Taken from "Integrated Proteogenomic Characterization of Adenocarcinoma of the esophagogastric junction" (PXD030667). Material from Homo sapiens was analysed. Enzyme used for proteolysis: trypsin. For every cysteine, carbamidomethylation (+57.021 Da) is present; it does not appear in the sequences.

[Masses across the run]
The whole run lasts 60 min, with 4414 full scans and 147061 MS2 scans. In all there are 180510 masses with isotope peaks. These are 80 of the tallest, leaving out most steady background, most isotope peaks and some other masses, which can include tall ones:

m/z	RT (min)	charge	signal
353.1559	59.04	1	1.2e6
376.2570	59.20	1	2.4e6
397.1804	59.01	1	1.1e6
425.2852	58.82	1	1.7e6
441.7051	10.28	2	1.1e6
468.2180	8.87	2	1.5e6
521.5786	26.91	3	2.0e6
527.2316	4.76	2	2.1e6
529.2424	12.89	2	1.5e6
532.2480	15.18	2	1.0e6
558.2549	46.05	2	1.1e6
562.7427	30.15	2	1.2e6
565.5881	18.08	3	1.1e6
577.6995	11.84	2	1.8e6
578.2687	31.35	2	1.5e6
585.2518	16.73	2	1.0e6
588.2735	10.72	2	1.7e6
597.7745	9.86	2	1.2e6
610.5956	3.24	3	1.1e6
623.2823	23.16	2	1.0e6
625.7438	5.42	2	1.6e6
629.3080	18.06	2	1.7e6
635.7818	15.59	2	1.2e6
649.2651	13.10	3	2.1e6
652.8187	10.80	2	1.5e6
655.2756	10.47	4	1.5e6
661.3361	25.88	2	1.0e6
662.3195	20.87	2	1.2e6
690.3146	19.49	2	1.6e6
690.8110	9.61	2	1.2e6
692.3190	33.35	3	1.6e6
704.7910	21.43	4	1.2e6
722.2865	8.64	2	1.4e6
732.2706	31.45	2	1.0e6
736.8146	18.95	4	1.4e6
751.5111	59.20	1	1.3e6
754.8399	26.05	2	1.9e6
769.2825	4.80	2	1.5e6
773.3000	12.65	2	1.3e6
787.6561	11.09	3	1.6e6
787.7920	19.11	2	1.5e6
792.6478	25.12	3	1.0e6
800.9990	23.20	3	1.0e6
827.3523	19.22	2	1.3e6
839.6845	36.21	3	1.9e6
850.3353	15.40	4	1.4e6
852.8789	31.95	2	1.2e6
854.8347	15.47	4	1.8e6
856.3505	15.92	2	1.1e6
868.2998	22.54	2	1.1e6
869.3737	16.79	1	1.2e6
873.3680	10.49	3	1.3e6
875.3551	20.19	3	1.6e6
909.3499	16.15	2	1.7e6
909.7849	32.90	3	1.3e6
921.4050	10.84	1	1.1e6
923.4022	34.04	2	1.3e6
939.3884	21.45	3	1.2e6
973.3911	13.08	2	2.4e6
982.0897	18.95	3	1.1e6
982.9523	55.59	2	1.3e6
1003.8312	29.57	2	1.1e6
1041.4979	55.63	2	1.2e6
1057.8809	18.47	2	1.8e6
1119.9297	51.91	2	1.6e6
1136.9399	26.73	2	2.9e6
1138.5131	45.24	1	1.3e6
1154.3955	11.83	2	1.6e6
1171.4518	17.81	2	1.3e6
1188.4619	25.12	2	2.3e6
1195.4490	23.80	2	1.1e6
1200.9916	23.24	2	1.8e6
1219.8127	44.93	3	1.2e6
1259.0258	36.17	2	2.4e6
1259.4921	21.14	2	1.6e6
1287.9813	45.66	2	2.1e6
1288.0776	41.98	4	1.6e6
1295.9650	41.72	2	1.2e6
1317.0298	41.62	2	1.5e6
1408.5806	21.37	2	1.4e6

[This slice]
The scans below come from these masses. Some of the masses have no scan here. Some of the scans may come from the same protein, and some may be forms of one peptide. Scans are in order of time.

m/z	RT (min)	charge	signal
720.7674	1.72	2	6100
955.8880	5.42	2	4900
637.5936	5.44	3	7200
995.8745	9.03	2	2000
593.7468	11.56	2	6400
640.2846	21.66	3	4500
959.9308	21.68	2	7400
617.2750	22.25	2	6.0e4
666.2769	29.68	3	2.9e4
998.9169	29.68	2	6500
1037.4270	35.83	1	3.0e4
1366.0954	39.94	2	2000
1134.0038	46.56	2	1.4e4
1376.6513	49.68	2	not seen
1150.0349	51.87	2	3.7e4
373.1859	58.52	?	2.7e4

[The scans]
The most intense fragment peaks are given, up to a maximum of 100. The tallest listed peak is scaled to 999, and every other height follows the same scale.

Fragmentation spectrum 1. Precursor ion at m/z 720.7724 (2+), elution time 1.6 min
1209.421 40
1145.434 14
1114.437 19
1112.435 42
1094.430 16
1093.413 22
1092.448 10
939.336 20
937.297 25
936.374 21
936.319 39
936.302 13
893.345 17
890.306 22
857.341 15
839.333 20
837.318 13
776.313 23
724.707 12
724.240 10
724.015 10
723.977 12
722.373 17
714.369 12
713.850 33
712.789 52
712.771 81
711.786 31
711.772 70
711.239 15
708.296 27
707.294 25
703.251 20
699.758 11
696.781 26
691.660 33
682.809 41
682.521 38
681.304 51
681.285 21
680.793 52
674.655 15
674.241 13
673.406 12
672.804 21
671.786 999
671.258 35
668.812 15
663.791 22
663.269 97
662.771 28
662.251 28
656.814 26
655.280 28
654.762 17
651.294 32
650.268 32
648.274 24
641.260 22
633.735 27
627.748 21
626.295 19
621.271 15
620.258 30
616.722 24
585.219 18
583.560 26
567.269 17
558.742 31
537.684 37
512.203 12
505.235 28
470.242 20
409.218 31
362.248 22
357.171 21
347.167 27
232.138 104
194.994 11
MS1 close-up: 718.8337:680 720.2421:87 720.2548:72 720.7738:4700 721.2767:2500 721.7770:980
Best candidate: AHSRDS[Phospho]SDSADGR
ID confidence: 90%
Other contenders: AHSRDSS[Phospho]DSADGR, probability 5%
Source protein: Cleavage and polyadenylation specificity factor subunit 7 (CPSF7, Q8N684)
Fragments explained for the first candidate: {"232.138": "y(2)", "347.167": "y(3)", "505.235": "y(5)", "567.269": "b(5)", "616.722": "y(11)²⁺", "620.258": "y(6)", "633.735": "b(12)²⁺", "671.786": "parent-H3PO4²⁺", "707.294": "y(7)", "711.772": "parent-H2O²⁺", "776.313": "y(8)-H3PO4", "936.319": "b(8)", "1145.434": "y(10)", "1209.421": "b(11)"}

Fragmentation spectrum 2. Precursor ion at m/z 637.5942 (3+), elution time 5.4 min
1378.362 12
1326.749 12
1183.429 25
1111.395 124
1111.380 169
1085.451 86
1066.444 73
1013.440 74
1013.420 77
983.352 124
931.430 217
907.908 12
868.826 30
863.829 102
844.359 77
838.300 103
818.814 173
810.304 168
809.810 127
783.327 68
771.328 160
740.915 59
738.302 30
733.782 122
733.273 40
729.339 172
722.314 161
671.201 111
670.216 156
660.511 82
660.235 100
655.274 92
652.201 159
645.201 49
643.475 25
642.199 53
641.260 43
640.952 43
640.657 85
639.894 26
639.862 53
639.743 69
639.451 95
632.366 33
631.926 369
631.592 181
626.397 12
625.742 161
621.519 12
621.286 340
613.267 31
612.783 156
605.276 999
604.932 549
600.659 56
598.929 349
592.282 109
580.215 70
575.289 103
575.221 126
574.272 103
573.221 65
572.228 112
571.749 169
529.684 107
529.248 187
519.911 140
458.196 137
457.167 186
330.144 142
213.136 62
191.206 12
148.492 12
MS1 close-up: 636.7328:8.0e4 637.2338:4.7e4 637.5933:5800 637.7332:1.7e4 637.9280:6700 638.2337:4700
Best candidate: KGS[Phospho]DSDPSQEAHSQTEK
ID confidence: 85%
Other contenders: nothing close
Source protein: Isoform 3 of Basic helix-loop-helix ARNT-like protein 2 (BMAL2, Q8WYA1-3) (or a close relative)
Peaks accounted for: {"529.248": "y(9)²⁺", "572.228": "b(6)-H3PO4", "574.272": "y(5)-H2O", "592.282": "y(5)", "604.932": "parent-H3PO4³⁺", "612.783": "y(11)-NH3²⁺", "621.286": "y(11)²⁺", "631.592": "parent-H2O³⁺", "631.926": "parent-NH3³⁺", "652.201": "b(6)-H2O", "660.235": "b(12)²⁺", "670.216": "b(6)", "722.314": "y(13)²⁺", "729.339": "y(6)", "771.328": "y(14)-NH3²⁺", "809.810": "b(15)-NH3²⁺", "1013.420": "b(10)-H3PO4", "1111.395": "b(10)"}

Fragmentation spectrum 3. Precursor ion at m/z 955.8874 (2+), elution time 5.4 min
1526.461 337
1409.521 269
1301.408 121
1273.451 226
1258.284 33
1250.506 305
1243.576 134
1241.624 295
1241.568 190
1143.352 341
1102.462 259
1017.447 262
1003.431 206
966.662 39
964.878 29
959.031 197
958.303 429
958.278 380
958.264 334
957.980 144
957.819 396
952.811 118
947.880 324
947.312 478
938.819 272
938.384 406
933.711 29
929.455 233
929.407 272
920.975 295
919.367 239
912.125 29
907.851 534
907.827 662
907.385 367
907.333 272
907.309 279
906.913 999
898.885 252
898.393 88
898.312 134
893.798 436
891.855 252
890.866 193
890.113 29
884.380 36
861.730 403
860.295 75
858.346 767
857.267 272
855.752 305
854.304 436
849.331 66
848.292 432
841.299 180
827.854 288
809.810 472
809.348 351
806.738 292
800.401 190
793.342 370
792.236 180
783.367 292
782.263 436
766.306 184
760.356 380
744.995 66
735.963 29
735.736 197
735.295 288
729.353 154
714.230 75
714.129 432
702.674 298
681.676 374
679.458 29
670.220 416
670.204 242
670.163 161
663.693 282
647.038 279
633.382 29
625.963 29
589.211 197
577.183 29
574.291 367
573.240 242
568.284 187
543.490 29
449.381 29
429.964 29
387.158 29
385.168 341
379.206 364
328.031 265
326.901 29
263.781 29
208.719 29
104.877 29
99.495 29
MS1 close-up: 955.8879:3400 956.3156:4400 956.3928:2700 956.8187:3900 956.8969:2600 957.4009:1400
Best candidate: KGS[Phospho]DSDPSQEAHSQTEK
ID confidence: 55%
Other contenders: KGSDS[Phospho]DPSQEAHSQTEK, probability 35%
Source protein: Isoform 3 of Basic helix-loop-helix ARNT-like protein 2 (BMAL2, Q8WYA1-3) (or a close relative)
Fragments explained for the first candidate: {"574.291": "y(5)-H2O", "670.204": "b(6)", "729.353": "y(6)", "783.367": "y(7)-NH3", "800.401": "y(7)", "809.810": "b(15)-NH3²⁺", "854.304": "b(8)", "884.380": "b(9)-H3PO4", "891.855": "y(16)²⁺", "906.913": "parent-H3PO4²⁺", "929.455": "y(8)", "1241.568": "y(11)"}

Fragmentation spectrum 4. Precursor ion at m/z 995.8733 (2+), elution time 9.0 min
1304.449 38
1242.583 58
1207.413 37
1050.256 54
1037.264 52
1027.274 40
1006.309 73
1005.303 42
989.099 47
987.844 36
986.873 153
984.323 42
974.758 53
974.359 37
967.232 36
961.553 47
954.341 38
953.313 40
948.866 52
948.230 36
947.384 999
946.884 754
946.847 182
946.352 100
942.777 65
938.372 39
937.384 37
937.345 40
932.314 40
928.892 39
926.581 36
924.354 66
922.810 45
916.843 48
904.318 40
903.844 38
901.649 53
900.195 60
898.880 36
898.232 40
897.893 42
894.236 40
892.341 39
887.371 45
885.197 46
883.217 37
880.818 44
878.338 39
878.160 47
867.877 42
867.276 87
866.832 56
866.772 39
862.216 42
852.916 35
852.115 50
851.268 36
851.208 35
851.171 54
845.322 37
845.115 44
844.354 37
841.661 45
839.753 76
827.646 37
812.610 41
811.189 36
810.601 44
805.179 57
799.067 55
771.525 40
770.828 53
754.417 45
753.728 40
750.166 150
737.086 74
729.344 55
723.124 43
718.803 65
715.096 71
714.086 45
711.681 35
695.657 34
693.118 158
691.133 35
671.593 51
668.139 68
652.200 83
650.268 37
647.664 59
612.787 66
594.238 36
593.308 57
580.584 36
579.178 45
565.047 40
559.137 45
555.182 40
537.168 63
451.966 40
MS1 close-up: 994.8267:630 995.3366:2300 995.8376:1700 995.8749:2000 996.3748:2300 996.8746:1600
Best candidate: KGS[Phospho]DS[Phospho]DPSQEAHSQTEK
ID confidence: 90%
Other contenders: nothing close
Source protein: Isoform 3 of Basic helix-loop-helix ARNT-like protein 2 (BMAL2, Q8WYA1-3) (or a close relative)
Peaks accounted for: {"537.168": "b(5)-H3PO4", "612.787": "y(11)-NH3²⁺", "652.200": "b(6)-H3PO4", "729.344": "y(6)", "750.166": "b(6)", "770.828": "y(14)-H3PO4²⁺", "922.810": "b(16)²⁺", "946.884": "parent-H3PO4²⁺", "947.384": "parent-H3PO4²⁺ iso1", "986.873": "parent-H2O²⁺"}

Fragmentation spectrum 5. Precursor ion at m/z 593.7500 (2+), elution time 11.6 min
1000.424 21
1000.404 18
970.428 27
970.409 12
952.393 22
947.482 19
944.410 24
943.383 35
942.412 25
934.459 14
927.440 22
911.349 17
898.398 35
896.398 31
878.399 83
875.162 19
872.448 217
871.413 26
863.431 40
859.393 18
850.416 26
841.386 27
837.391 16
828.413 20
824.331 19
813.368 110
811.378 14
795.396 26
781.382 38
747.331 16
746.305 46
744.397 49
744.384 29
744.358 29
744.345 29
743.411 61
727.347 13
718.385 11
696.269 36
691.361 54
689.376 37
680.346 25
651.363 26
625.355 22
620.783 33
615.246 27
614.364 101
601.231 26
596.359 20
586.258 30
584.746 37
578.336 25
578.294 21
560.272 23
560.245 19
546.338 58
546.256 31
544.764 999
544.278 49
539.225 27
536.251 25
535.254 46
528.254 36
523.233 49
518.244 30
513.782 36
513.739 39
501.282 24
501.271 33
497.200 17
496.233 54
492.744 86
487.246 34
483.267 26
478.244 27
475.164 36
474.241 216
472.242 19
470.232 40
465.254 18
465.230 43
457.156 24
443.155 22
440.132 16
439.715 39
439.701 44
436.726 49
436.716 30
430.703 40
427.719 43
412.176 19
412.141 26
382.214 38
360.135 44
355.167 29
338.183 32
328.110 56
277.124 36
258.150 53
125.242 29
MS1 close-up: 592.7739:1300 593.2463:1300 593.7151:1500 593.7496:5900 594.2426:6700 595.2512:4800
Best candidate: DTEELRS[Phospho]EK
ID confidence: 99%
Other contenders: nothing close
Source protein: Isoform 2 of Serine/threonine-protein kinase MRCK alpha (CDC42BPA, Q5VT25-2) (or a close relative)
Peaks accounted for: {"258.150": "y(2)-H2O", "328.110": "b(3)-H2O", "436.726": "y(7)-H3PO4²⁺", "443.155": "y(3)", "457.156": "b(4)-H2O", "475.164": "b(4)", "487.246": "y(8)-H3PO4²⁺", "501.282": "y(4)-H3PO4", "544.764": "parent-H3PO4²⁺", "584.746": "parent-H2O²⁺", "614.364": "y(5)-H3PO4", "743.411": "y(6)-H3PO4", "744.358": "b(6)", "813.368": "b(7)-H3PO4", "841.386": "y(6)", "872.448": "y(7)-H3PO4", "911.349": "b(7)", "942.412": "b(8)-H3PO4", "970.428": "y(7)"}

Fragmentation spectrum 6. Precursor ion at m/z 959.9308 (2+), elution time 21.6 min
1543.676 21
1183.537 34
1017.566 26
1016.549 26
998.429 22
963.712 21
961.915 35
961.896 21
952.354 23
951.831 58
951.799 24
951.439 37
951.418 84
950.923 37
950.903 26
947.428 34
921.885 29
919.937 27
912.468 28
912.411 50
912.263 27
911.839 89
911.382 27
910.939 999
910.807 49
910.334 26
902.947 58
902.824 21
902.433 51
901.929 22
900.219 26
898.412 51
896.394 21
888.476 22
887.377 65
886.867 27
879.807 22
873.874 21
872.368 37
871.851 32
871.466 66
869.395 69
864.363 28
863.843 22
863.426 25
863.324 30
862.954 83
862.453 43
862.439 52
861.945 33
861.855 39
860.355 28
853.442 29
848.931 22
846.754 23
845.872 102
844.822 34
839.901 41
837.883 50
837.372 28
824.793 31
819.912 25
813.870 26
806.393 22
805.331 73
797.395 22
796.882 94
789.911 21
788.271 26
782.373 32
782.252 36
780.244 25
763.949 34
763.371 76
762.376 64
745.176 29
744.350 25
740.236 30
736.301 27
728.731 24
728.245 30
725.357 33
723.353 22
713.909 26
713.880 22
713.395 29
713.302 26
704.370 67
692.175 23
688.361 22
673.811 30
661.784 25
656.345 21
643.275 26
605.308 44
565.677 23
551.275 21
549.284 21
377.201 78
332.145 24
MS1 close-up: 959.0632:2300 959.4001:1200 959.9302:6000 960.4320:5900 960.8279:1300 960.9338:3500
Best candidate: LDS[Phospho]PSRS[Phospho]PSKVEVTEK
ID confidence: 85%
Other contenders: LDS[Phospho]PSRSPS[Phospho]KVEVTEK, probability 10%
Source protein: Phospholipid transfer protein C2CD2L (C2CD2L, O14523)
Fragments explained for the first candidate: {"377.201": "y(3)", "605.308": "y(5)", "704.370": "y(6)", "713.302": "b(12)-H2O²⁺", "713.395": "y(13)-H3PO4²⁺", "736.301": "b(6)", "762.376": "y(13)²⁺", "796.882": "y(14)-H3PO4²⁺", "805.331": "b(7)-H3PO4", "837.372": "y(14)-NH3²⁺", "837.883": "b(15)-H3PO4²⁺", "845.872": "y(14)²⁺", "886.867": "b(15)²⁺", "910.939": "parent-H3PO4²⁺", "950.923": "parent-H2O²⁺", "951.418": "parent-NH3²⁺", "1016.549": "y(9)", "1183.537": "y(10)"}

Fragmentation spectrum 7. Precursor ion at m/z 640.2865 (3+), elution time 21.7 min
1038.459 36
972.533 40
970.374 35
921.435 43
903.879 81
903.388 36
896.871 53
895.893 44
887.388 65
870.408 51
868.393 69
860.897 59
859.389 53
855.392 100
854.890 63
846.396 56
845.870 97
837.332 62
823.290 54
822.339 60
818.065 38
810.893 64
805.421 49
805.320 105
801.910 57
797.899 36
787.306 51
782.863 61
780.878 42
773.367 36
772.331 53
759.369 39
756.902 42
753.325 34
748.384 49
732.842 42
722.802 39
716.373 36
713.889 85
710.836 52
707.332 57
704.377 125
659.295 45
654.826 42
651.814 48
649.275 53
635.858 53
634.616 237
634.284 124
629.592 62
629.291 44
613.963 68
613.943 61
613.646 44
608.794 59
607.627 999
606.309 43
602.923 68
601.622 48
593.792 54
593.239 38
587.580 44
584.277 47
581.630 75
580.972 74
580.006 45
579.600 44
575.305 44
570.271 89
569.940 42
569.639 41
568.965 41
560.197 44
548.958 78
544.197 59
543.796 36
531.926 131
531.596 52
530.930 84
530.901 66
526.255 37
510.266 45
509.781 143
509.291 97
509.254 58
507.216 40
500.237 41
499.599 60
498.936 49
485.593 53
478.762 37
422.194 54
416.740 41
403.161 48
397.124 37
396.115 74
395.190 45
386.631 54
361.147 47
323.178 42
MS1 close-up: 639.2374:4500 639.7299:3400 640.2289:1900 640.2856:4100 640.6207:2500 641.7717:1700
Best candidate: LDS[Phospho]PSRS[Phospho]PSKVEVTEK
ID confidence: 65%
Other contenders: LDS[Phospho]PS[Phospho]RSPSKVEVTEK, probability 15%; LDS[Phospho]PSRSPS[Phospho]KVEVTEK, probability 10%; LDSPS[Phospho]RS[Phospho]PSKVEVTEK, probability 5%
Source protein: Phospholipid transfer protein C2CD2L (C2CD2L, O14523)
Fragments explained for the first candidate: {"395.190": "b(4)-H3PO4", "396.115": "b(3)", "403.161": "b(7)-H3PO4²⁺", "416.740": "y(7)²⁺", "544.197": "b(9)²⁺", "607.627": "parent-H3PO4³⁺", "608.794": "b(11)-H3PO4²⁺", "634.284": "parent-H2O³⁺", "634.616": "parent-NH3³⁺", "704.377": "y(6)", "773.367": "b(14)-H3PO4²⁺", "805.320": "b(7)-H3PO4", "845.870": "y(14)²⁺", "903.388": "y(15)²⁺"}

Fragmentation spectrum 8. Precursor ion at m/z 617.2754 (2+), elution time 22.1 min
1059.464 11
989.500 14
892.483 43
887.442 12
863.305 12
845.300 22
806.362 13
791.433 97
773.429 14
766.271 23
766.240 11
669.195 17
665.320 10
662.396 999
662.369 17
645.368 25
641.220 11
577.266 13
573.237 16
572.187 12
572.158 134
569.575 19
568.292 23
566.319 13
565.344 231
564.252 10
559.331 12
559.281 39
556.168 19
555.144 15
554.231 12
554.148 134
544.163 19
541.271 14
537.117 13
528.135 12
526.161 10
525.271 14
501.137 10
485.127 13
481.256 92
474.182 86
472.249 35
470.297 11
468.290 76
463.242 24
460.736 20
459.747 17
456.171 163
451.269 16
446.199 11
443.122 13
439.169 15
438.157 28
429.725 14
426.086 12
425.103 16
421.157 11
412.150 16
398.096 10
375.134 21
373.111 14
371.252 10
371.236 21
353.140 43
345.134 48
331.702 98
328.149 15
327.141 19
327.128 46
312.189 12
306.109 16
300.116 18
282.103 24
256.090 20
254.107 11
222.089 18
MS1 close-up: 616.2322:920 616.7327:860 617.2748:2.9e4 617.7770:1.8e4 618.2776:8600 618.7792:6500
Best candidate: SSS[Phospho]TEPPPPVR
ID confidence: 70%
Other contenders: SS[Phospho]STEPPPPVR, probability 20%; S[Phospho]SSTEPPPPVR, probability 10%
Source protein: Cleavage and polyadenylation specificity factor subunit 7 (CPSF7, Q8N684)
Fragments explained for the first candidate: {"328.149": "int(TEP)", "331.702": "y(6)²⁺", "345.134": "b(4)-H3PO4", "371.236": "y(3)", "398.096": "int(S[Phospho]TE)", "425.103": "b(4)-H2O", "443.122": "b(4)", "451.269": "y(4)-NH3", "468.290": "y(4)", "474.182": "b(5)-H3PO4", "481.256": "y(9)-H3PO4²⁺", "485.127": "int(SS[Phospho]TE)", "544.163": "a(5)", "554.148": "b(5)-H2O", "565.344": "y(5)", "568.292": "parent-H3PO4²⁺", "572.158": "b(5)", "645.368": "y(6)-NH3", "662.396": "y(6)", "766.271": "b(7)", "773.429": "y(7)-H2O", "791.433": "y(7)", "845.300": "b(8)-H2O", "863.305": "b(8)", "892.483": "y(8)"}

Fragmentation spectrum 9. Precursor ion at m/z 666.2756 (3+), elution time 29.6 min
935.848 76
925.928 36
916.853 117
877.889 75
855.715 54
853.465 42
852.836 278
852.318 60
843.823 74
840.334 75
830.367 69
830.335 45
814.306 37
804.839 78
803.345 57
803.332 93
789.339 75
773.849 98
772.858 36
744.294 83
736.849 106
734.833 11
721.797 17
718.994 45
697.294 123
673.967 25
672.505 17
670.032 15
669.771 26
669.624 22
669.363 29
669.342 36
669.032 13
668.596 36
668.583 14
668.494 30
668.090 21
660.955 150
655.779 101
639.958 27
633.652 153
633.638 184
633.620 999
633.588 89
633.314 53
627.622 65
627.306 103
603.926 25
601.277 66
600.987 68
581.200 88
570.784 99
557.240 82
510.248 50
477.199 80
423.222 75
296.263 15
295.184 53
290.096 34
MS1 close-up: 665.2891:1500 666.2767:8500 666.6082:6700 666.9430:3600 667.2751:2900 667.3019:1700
Best candidate: RES[Phospho]QSEREEFESEFK
ID confidence: 70%
Other contenders: RESQS[Phospho]EREEFESEFK, probability 30%
Source protein: Isoform 2 of Serine/threonine-protein kinase MRCK alpha (CDC42BPA, Q5VT25-2) (or a close relative)
Fragments explained for the first candidate: {"423.222": "y(3)", "477.199": "b(7)²⁺", "510.248": "y(4)", "557.240": "b(9)-H3PO4²⁺", "581.200": "b(4)", "633.620": "parent-H3PO4³⁺", "744.294": "b(11)²⁺", "772.858": "y(12)²⁺", "803.345": "b(13)-H3PO4²⁺", "843.823": "b(13)-NH3²⁺", "852.318": "b(13)²⁺", "916.853": "b(14)-H2O²⁺"}

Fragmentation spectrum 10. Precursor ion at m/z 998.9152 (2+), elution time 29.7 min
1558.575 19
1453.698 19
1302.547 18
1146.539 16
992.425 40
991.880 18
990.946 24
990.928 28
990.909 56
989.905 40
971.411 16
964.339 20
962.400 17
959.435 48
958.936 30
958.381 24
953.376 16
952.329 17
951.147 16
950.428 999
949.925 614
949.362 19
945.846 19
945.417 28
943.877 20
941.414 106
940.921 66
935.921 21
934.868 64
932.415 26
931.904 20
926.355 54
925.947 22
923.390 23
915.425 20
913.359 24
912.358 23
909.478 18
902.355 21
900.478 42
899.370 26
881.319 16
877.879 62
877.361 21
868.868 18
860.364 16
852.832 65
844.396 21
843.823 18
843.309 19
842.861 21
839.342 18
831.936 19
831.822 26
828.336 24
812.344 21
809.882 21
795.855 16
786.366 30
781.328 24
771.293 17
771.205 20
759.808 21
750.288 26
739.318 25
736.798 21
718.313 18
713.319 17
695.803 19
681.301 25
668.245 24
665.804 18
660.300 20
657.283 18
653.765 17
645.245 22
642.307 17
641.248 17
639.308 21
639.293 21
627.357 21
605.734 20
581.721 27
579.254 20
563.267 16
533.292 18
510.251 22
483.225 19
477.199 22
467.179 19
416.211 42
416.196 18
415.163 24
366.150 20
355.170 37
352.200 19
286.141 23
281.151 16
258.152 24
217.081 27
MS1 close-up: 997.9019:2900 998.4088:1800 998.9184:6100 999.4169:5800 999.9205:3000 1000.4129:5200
Best candidate: RES[Phospho]QSEREEFESEFK
ID confidence: 65%
Other contenders: RESQS[Phospho]EREEFESEFK, probability 35%
Source protein: Isoform 2 of Serine/threonine-protein kinase MRCK alpha (CDC42BPA, Q5VT25-2) (or a close relative)
Fragments explained for the first candidate: {"258.152": "a(2)", "355.170": "b(3)-H3PO4", "477.199": "b(7)²⁺", "483.225": "b(4)-H3PO4", "510.251": "y(4)", "639.293": "y(5)", "668.245": "b(5)", "786.366": "y(6)", "843.309": "b(13)-H2O²⁺", "843.823": "b(13)-NH3²⁺", "912.358": "y(14)-NH3²⁺", "915.425": "y(7)", "949.925": "parent-H3PO4²⁺", "950.428": "parent-H3PO4²⁺ iso1", "953.376": "b(7)", "989.905": "parent-H2O²⁺"}

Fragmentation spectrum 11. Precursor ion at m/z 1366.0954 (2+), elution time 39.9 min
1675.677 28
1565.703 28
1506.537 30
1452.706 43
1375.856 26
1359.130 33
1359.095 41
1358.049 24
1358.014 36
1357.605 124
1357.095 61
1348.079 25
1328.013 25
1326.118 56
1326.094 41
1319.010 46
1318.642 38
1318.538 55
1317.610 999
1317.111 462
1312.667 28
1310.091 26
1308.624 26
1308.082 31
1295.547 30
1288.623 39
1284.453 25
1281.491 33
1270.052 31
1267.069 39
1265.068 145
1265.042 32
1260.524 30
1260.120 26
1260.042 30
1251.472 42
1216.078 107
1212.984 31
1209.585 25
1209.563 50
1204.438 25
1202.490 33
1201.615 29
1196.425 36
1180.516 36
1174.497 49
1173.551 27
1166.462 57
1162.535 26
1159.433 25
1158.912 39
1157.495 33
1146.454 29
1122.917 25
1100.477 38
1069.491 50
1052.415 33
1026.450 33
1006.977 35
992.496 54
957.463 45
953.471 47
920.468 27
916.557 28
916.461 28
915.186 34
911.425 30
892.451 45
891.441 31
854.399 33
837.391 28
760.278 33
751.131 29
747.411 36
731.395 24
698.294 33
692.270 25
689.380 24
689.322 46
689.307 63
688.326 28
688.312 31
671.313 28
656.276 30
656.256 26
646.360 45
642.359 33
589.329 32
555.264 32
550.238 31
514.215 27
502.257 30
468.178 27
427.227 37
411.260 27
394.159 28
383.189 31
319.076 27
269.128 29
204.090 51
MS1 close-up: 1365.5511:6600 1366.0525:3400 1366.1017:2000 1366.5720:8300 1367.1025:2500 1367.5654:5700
Best candidate: SDISERPS[Phospho]VDDIESETGSTGALETR
ID confidence: 95%
Other contenders: nothing close
Source protein: Phospholipid transfer protein C2CD2L (C2CD2L, O14523)
Peaks accounted for: {"514.215": "b(5)-H2O", "589.329": "y(5)", "646.360": "y(6)", "688.326": "b(6)", "747.411": "y(7)", "854.399": "b(8)-H3PO4", "891.441": "y(9)", "953.471": "b(9)-H3PO4", "992.496": "y(10)", "1100.477": "y(20)²⁺", "1166.462": "b(10)", "1216.078": "y(23)-H3PO4²⁺", "1265.068": "y(23)²⁺", "1270.052": "b(24)-H2O²⁺", "1281.491": "b(11)", "1317.111": "parent-H3PO4²⁺", "1317.610": "parent-H3PO4²⁺ iso1", "1357.095": "parent-H2O²⁺", "1357.605": "parent-NH3²⁺", "1565.703": "y(15)"}

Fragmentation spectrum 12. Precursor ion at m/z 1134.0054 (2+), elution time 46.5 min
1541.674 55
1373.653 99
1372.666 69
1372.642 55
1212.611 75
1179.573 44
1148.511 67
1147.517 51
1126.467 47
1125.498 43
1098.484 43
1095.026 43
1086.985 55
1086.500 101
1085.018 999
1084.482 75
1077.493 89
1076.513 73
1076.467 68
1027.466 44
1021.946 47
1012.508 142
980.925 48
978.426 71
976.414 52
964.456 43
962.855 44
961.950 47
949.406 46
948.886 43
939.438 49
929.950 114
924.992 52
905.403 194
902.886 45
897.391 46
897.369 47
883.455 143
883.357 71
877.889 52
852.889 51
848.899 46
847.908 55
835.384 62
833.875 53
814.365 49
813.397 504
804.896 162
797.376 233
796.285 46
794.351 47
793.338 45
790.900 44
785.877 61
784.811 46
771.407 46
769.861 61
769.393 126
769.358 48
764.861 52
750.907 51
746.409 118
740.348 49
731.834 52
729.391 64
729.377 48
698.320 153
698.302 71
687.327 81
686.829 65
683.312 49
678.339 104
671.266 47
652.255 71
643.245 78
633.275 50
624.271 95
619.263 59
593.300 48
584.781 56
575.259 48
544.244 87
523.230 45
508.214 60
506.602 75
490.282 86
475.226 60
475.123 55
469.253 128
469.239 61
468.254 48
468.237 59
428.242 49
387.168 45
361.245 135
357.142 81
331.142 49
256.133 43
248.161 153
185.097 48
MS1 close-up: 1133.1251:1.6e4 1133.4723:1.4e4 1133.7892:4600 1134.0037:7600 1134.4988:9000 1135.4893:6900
Best candidate: [Gln->pyro-Glu]-QISYS[Phospho]PGVCSIEHQQEITK
ID confidence: 99%
Other contenders: nothing close
Source protein: Isoform 2 of Serine/threonine-protein kinase MRCK alpha (CDC42BPA, Q5VT25-2) (or a close relative)
Peaks accounted for: {"248.161": "y(2)", "361.245": "y(3)", "475.226": "b(4)", "490.282": "y(4)", "544.244": "b(5)-H3PO4", "686.829": "y(11)²⁺", "687.327": "y(11)²⁺ iso1", "698.320": "b(7)-H3PO4", "729.377": "y(6)-NH3", "746.409": "y(6)", "764.861": "y(13)²⁺", "796.285": "b(7)", "797.376": "b(8)-H3PO4", "804.896": "y(14)-NH3²⁺", "813.397": "y(14)²⁺", "847.908": "y(15)-H3PO4²⁺", "883.455": "y(7)", "978.426": "y(16)²⁺", "1012.508": "y(8)", "1021.946": "y(17)²⁺", "1085.018": "parent-H3PO4²⁺", "1125.498": "parent-NH3²⁺", "1212.611": "y(10)", "1372.642": "y(11)"}

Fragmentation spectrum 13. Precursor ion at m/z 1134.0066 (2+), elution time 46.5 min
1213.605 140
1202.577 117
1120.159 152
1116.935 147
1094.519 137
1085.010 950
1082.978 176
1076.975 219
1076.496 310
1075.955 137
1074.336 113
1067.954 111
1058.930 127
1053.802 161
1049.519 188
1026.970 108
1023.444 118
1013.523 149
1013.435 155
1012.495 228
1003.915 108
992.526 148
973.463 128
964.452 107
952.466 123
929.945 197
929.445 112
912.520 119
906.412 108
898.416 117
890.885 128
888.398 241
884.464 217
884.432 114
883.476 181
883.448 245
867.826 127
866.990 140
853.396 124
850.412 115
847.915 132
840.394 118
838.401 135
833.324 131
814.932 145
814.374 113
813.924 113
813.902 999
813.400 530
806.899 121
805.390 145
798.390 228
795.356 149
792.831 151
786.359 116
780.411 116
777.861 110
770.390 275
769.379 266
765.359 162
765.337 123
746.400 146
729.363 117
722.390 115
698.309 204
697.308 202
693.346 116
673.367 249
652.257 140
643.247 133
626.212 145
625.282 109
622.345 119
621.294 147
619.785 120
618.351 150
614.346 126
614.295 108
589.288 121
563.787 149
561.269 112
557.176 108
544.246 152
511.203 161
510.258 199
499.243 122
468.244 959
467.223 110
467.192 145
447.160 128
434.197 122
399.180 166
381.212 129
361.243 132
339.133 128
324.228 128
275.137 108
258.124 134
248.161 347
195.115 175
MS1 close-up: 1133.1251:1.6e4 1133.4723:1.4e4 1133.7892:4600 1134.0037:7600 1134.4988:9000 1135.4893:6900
The same precursor as scan 12 and at about the same time. Recurring here: scan 12's y(2), y(3), y(6), y(8) and y(14)²⁺.
Best candidate: [Gln->pyro-Glu]-QISYS[Phospho]PGVCSIEHQQEITK
ID confidence: 98%
Other contenders: nothing close
Source protein: Isoform 2 of Serine/threonine-protein kinase MRCK alpha (CDC42BPA, Q5VT25-2) (or a close relative)
Peaks accounted for: {"248.161": "y(2)", "361.243": "y(3)", "467.223": "int(SIEH)", "544.246": "b(5)-H3PO4", "614.295": "int(PGVCSI)", "618.351": "y(5)", "698.309": "b(7)-H3PO4", "729.363": "y(6)-NH3", "746.400": "y(6)", "813.400": "y(14)²⁺", "813.902": "y(14)²⁺ iso1", "840.394": "b(15)-H3PO4²⁺", "847.915": "y(15)-H3PO4²⁺", "883.476": "y(7)", "888.398": "y(15)-NH3²⁺", "929.445": "y(16)-H3PO4²⁺", "929.945": "y(16)-H3PO4²⁺ iso1", "1012.495": "y(8)", "1013.435": "y(17)-NH3²⁺", "1085.010": "parent-H3PO4²⁺"}

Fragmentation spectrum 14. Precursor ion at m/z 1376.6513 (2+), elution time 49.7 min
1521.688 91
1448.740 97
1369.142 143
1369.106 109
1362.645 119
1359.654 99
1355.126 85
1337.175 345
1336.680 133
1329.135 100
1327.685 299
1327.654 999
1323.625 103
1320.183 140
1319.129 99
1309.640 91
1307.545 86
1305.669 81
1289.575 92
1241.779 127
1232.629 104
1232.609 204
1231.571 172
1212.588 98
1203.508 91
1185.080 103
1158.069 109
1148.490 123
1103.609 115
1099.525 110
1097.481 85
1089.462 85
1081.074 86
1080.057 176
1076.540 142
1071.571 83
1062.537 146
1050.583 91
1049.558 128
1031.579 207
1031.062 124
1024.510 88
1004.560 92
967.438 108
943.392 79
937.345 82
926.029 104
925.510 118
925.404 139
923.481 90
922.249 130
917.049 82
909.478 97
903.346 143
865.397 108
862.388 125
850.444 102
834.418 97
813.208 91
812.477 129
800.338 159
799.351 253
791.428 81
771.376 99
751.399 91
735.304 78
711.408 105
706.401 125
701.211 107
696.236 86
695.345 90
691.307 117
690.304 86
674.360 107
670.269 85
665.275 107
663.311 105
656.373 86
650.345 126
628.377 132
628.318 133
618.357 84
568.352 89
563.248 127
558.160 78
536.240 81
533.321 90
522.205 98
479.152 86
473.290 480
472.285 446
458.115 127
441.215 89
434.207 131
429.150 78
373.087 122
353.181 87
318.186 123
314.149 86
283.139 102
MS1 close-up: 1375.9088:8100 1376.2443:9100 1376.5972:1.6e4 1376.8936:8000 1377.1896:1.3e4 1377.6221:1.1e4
Best candidate: SSSCGDTELLGQATLPVGS[Phospho]PSRPLSR
ID confidence: 80%
Other contenders: SSSCGDTELLGQATLPVGSPS[Phospho]RPLSR, probability 10%
Source protein: Phospholipid transfer protein C2CD2L (C2CD2L, O14523)
Fragments explained for the first candidate: {"472.285": "y(4)", "479.152": "b(5)", "628.377": "y(5)", "812.477": "y(7)", "937.345": "b(9)", "1031.062": "y(20)-H3PO4²⁺", "1080.057": "y(20)²⁺", "1089.462": "b(11)-H2O", "1232.609": "y(11)", "1289.575": "b(25)²⁺", "1327.654": "parent-H3PO4²⁺", "1327.685": "y(12)-H2O"}

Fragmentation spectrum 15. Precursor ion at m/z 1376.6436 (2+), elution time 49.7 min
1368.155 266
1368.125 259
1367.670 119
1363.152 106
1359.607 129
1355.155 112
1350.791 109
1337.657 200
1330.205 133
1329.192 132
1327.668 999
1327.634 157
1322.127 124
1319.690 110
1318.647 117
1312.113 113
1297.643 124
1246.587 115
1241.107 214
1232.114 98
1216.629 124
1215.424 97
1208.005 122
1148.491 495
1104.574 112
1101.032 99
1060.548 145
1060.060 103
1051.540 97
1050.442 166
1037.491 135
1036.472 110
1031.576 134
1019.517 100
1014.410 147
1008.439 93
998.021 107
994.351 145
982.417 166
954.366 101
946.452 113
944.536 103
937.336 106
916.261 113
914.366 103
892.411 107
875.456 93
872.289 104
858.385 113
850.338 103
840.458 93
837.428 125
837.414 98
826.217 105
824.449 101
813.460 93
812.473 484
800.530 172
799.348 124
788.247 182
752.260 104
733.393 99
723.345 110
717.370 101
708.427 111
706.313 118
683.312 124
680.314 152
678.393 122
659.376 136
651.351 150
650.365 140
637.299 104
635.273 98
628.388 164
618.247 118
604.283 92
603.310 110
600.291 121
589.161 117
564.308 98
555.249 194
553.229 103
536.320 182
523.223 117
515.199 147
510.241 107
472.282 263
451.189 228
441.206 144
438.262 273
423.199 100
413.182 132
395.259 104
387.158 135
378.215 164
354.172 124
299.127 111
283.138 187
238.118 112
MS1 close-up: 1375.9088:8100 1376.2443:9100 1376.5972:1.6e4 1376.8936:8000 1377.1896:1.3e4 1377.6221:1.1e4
Best candidate: SSSCGDTELLGQATLPVGS[Phospho]PSRPLSR
ID confidence: 55%
Other contenders: nothing close
Source protein: Phospholipid transfer protein C2CD2L (C2CD2L, O14523), if the peptide is right
Peaks accounted for: {"472.282": "y(4)", "628.388": "y(5)", "812.473": "y(7)", "1050.442": "b(10)", "1327.668": "parent-H3PO4²⁺", "1367.670": "parent-H2O²⁺", "1368.125": "parent-NH3²⁺"}

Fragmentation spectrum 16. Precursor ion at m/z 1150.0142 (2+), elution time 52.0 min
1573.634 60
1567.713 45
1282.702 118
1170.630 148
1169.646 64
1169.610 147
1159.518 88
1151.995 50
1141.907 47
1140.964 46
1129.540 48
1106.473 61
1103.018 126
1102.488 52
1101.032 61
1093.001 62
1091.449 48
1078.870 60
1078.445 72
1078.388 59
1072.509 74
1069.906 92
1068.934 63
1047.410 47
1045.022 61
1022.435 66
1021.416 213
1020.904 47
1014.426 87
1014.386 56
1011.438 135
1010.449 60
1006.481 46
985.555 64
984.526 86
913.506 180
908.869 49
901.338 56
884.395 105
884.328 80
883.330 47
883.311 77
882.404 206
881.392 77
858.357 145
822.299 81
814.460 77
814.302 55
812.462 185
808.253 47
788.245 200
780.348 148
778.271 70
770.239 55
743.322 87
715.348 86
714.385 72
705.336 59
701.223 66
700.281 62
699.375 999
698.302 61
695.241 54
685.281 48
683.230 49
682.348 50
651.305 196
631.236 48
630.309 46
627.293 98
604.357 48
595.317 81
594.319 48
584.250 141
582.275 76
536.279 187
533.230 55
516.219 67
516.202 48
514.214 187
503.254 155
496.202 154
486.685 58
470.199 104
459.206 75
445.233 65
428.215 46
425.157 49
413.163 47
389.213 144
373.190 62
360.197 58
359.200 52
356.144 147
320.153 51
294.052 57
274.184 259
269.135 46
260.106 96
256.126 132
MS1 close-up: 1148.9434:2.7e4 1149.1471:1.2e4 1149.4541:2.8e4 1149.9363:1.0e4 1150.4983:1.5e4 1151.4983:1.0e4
Best candidate: S[Phospho]SSCGDTELLGQATLPVGSPSR
ID confidence: 35%
Other contenders: SSS[Phospho]CGDTELLGQATLPVGSPSR, probability 20%; SS[Phospho]SCGDTELLGQATLPVGSPSR, probability 15%; SSSCGDT[Phospho]ELLGQATLPVGSPSR, probability 15%
Source protein: Phospholipid transfer protein C2CD2L (C2CD2L, O14523)
Fragments explained for the first candidate: {"359.200": "y(3)", "459.206": "int(DTEL)", "503.254": "y(5)", "682.348": "y(7)-NH3", "699.375": "y(7)", "812.462": "y(8)", "913.506": "y(9)", "1101.032": "parent-H3PO4²⁺", "1169.610": "y(12)", "1282.702": "y(13)"}

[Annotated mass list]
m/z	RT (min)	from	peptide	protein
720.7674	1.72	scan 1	AHSRDS[Phospho]SDSADGR (site uncertain)	CPSF7
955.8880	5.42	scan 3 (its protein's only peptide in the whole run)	KGS[Phospho]DSDPSQEAHSQTEK (site uncertain)	BMAL2 (or a close relative) (rests on one peptide)
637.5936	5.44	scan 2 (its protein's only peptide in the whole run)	KGS[Phospho]DSDPSQEAHSQTEK	BMAL2 (or a close relative) (rests on one peptide)
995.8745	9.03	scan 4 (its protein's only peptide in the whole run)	KGS[Phospho]DS[Phospho]DPSQEAHSQTEK	BMAL2 (or a close relative) (rests on one peptide)
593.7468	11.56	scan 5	DTEELRS[Phospho]EK	CDC42BPA (or a close relative)
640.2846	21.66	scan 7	LDS[Phospho]PSRS[Phospho]PSKVEVTEK (site uncertain)	C2CD2L
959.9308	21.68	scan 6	LDS[Phospho]PSRS[Phospho]PSKVEVTEK (site uncertain)	C2CD2L
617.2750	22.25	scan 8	SSS[Phospho]TEPPPPVR (site uncertain)	CPSF7
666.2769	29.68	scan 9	RES[Phospho]QSEREEFESEFK (site uncertain)	CDC42BPA (or a close relative)
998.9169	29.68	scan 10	RES[Phospho]QSEREEFESEFK (site uncertain)	CDC42BPA (or a close relative)
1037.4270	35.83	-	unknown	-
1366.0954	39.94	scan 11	SDISERPS[Phospho]VDDIESETGSTGALETR	C2CD2L
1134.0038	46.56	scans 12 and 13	[Gln->pyro-Glu]-QISYS[Phospho]PGVCSIEHQQEITK	CDC42BPA (or a close relative)
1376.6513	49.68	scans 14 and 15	SSSCGDTELLGQATLPVGS[Phospho]PSRPLSR (site uncertain)	C2CD2L
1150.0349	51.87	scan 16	S[Phospho]SSCGDTELLGQATLPVGSPSR (site uncertain)	C2CD2L
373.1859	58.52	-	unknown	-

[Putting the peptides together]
- Scans 1 and 8: 2 peptides of Cleavage and polyadenylation specificity factor subunit 7 (CPSF7, Q8N684). These scans cover residues 46-56 and 189-201 of its 471 residues.
- Scans 5, 9, 10, 12 and 13: 3 peptides of Isoform 2 of Serine/threonine-protein kinase MRCK alpha (CDC42BPA, Q5VT25-2). These scans cover residues 670-688, 748-762 and 934-942 of its 1754 residues. Each could also come from a close relative.
- Scans 6, 7, 11, 14 and 16: 4 peptides of Phospholipid transfer protein C2CD2L (C2CD2L, O14523). These scans cover residues 356-381, 462-477 and 606-630 of its 706 residues. Scan 15 may belong here too.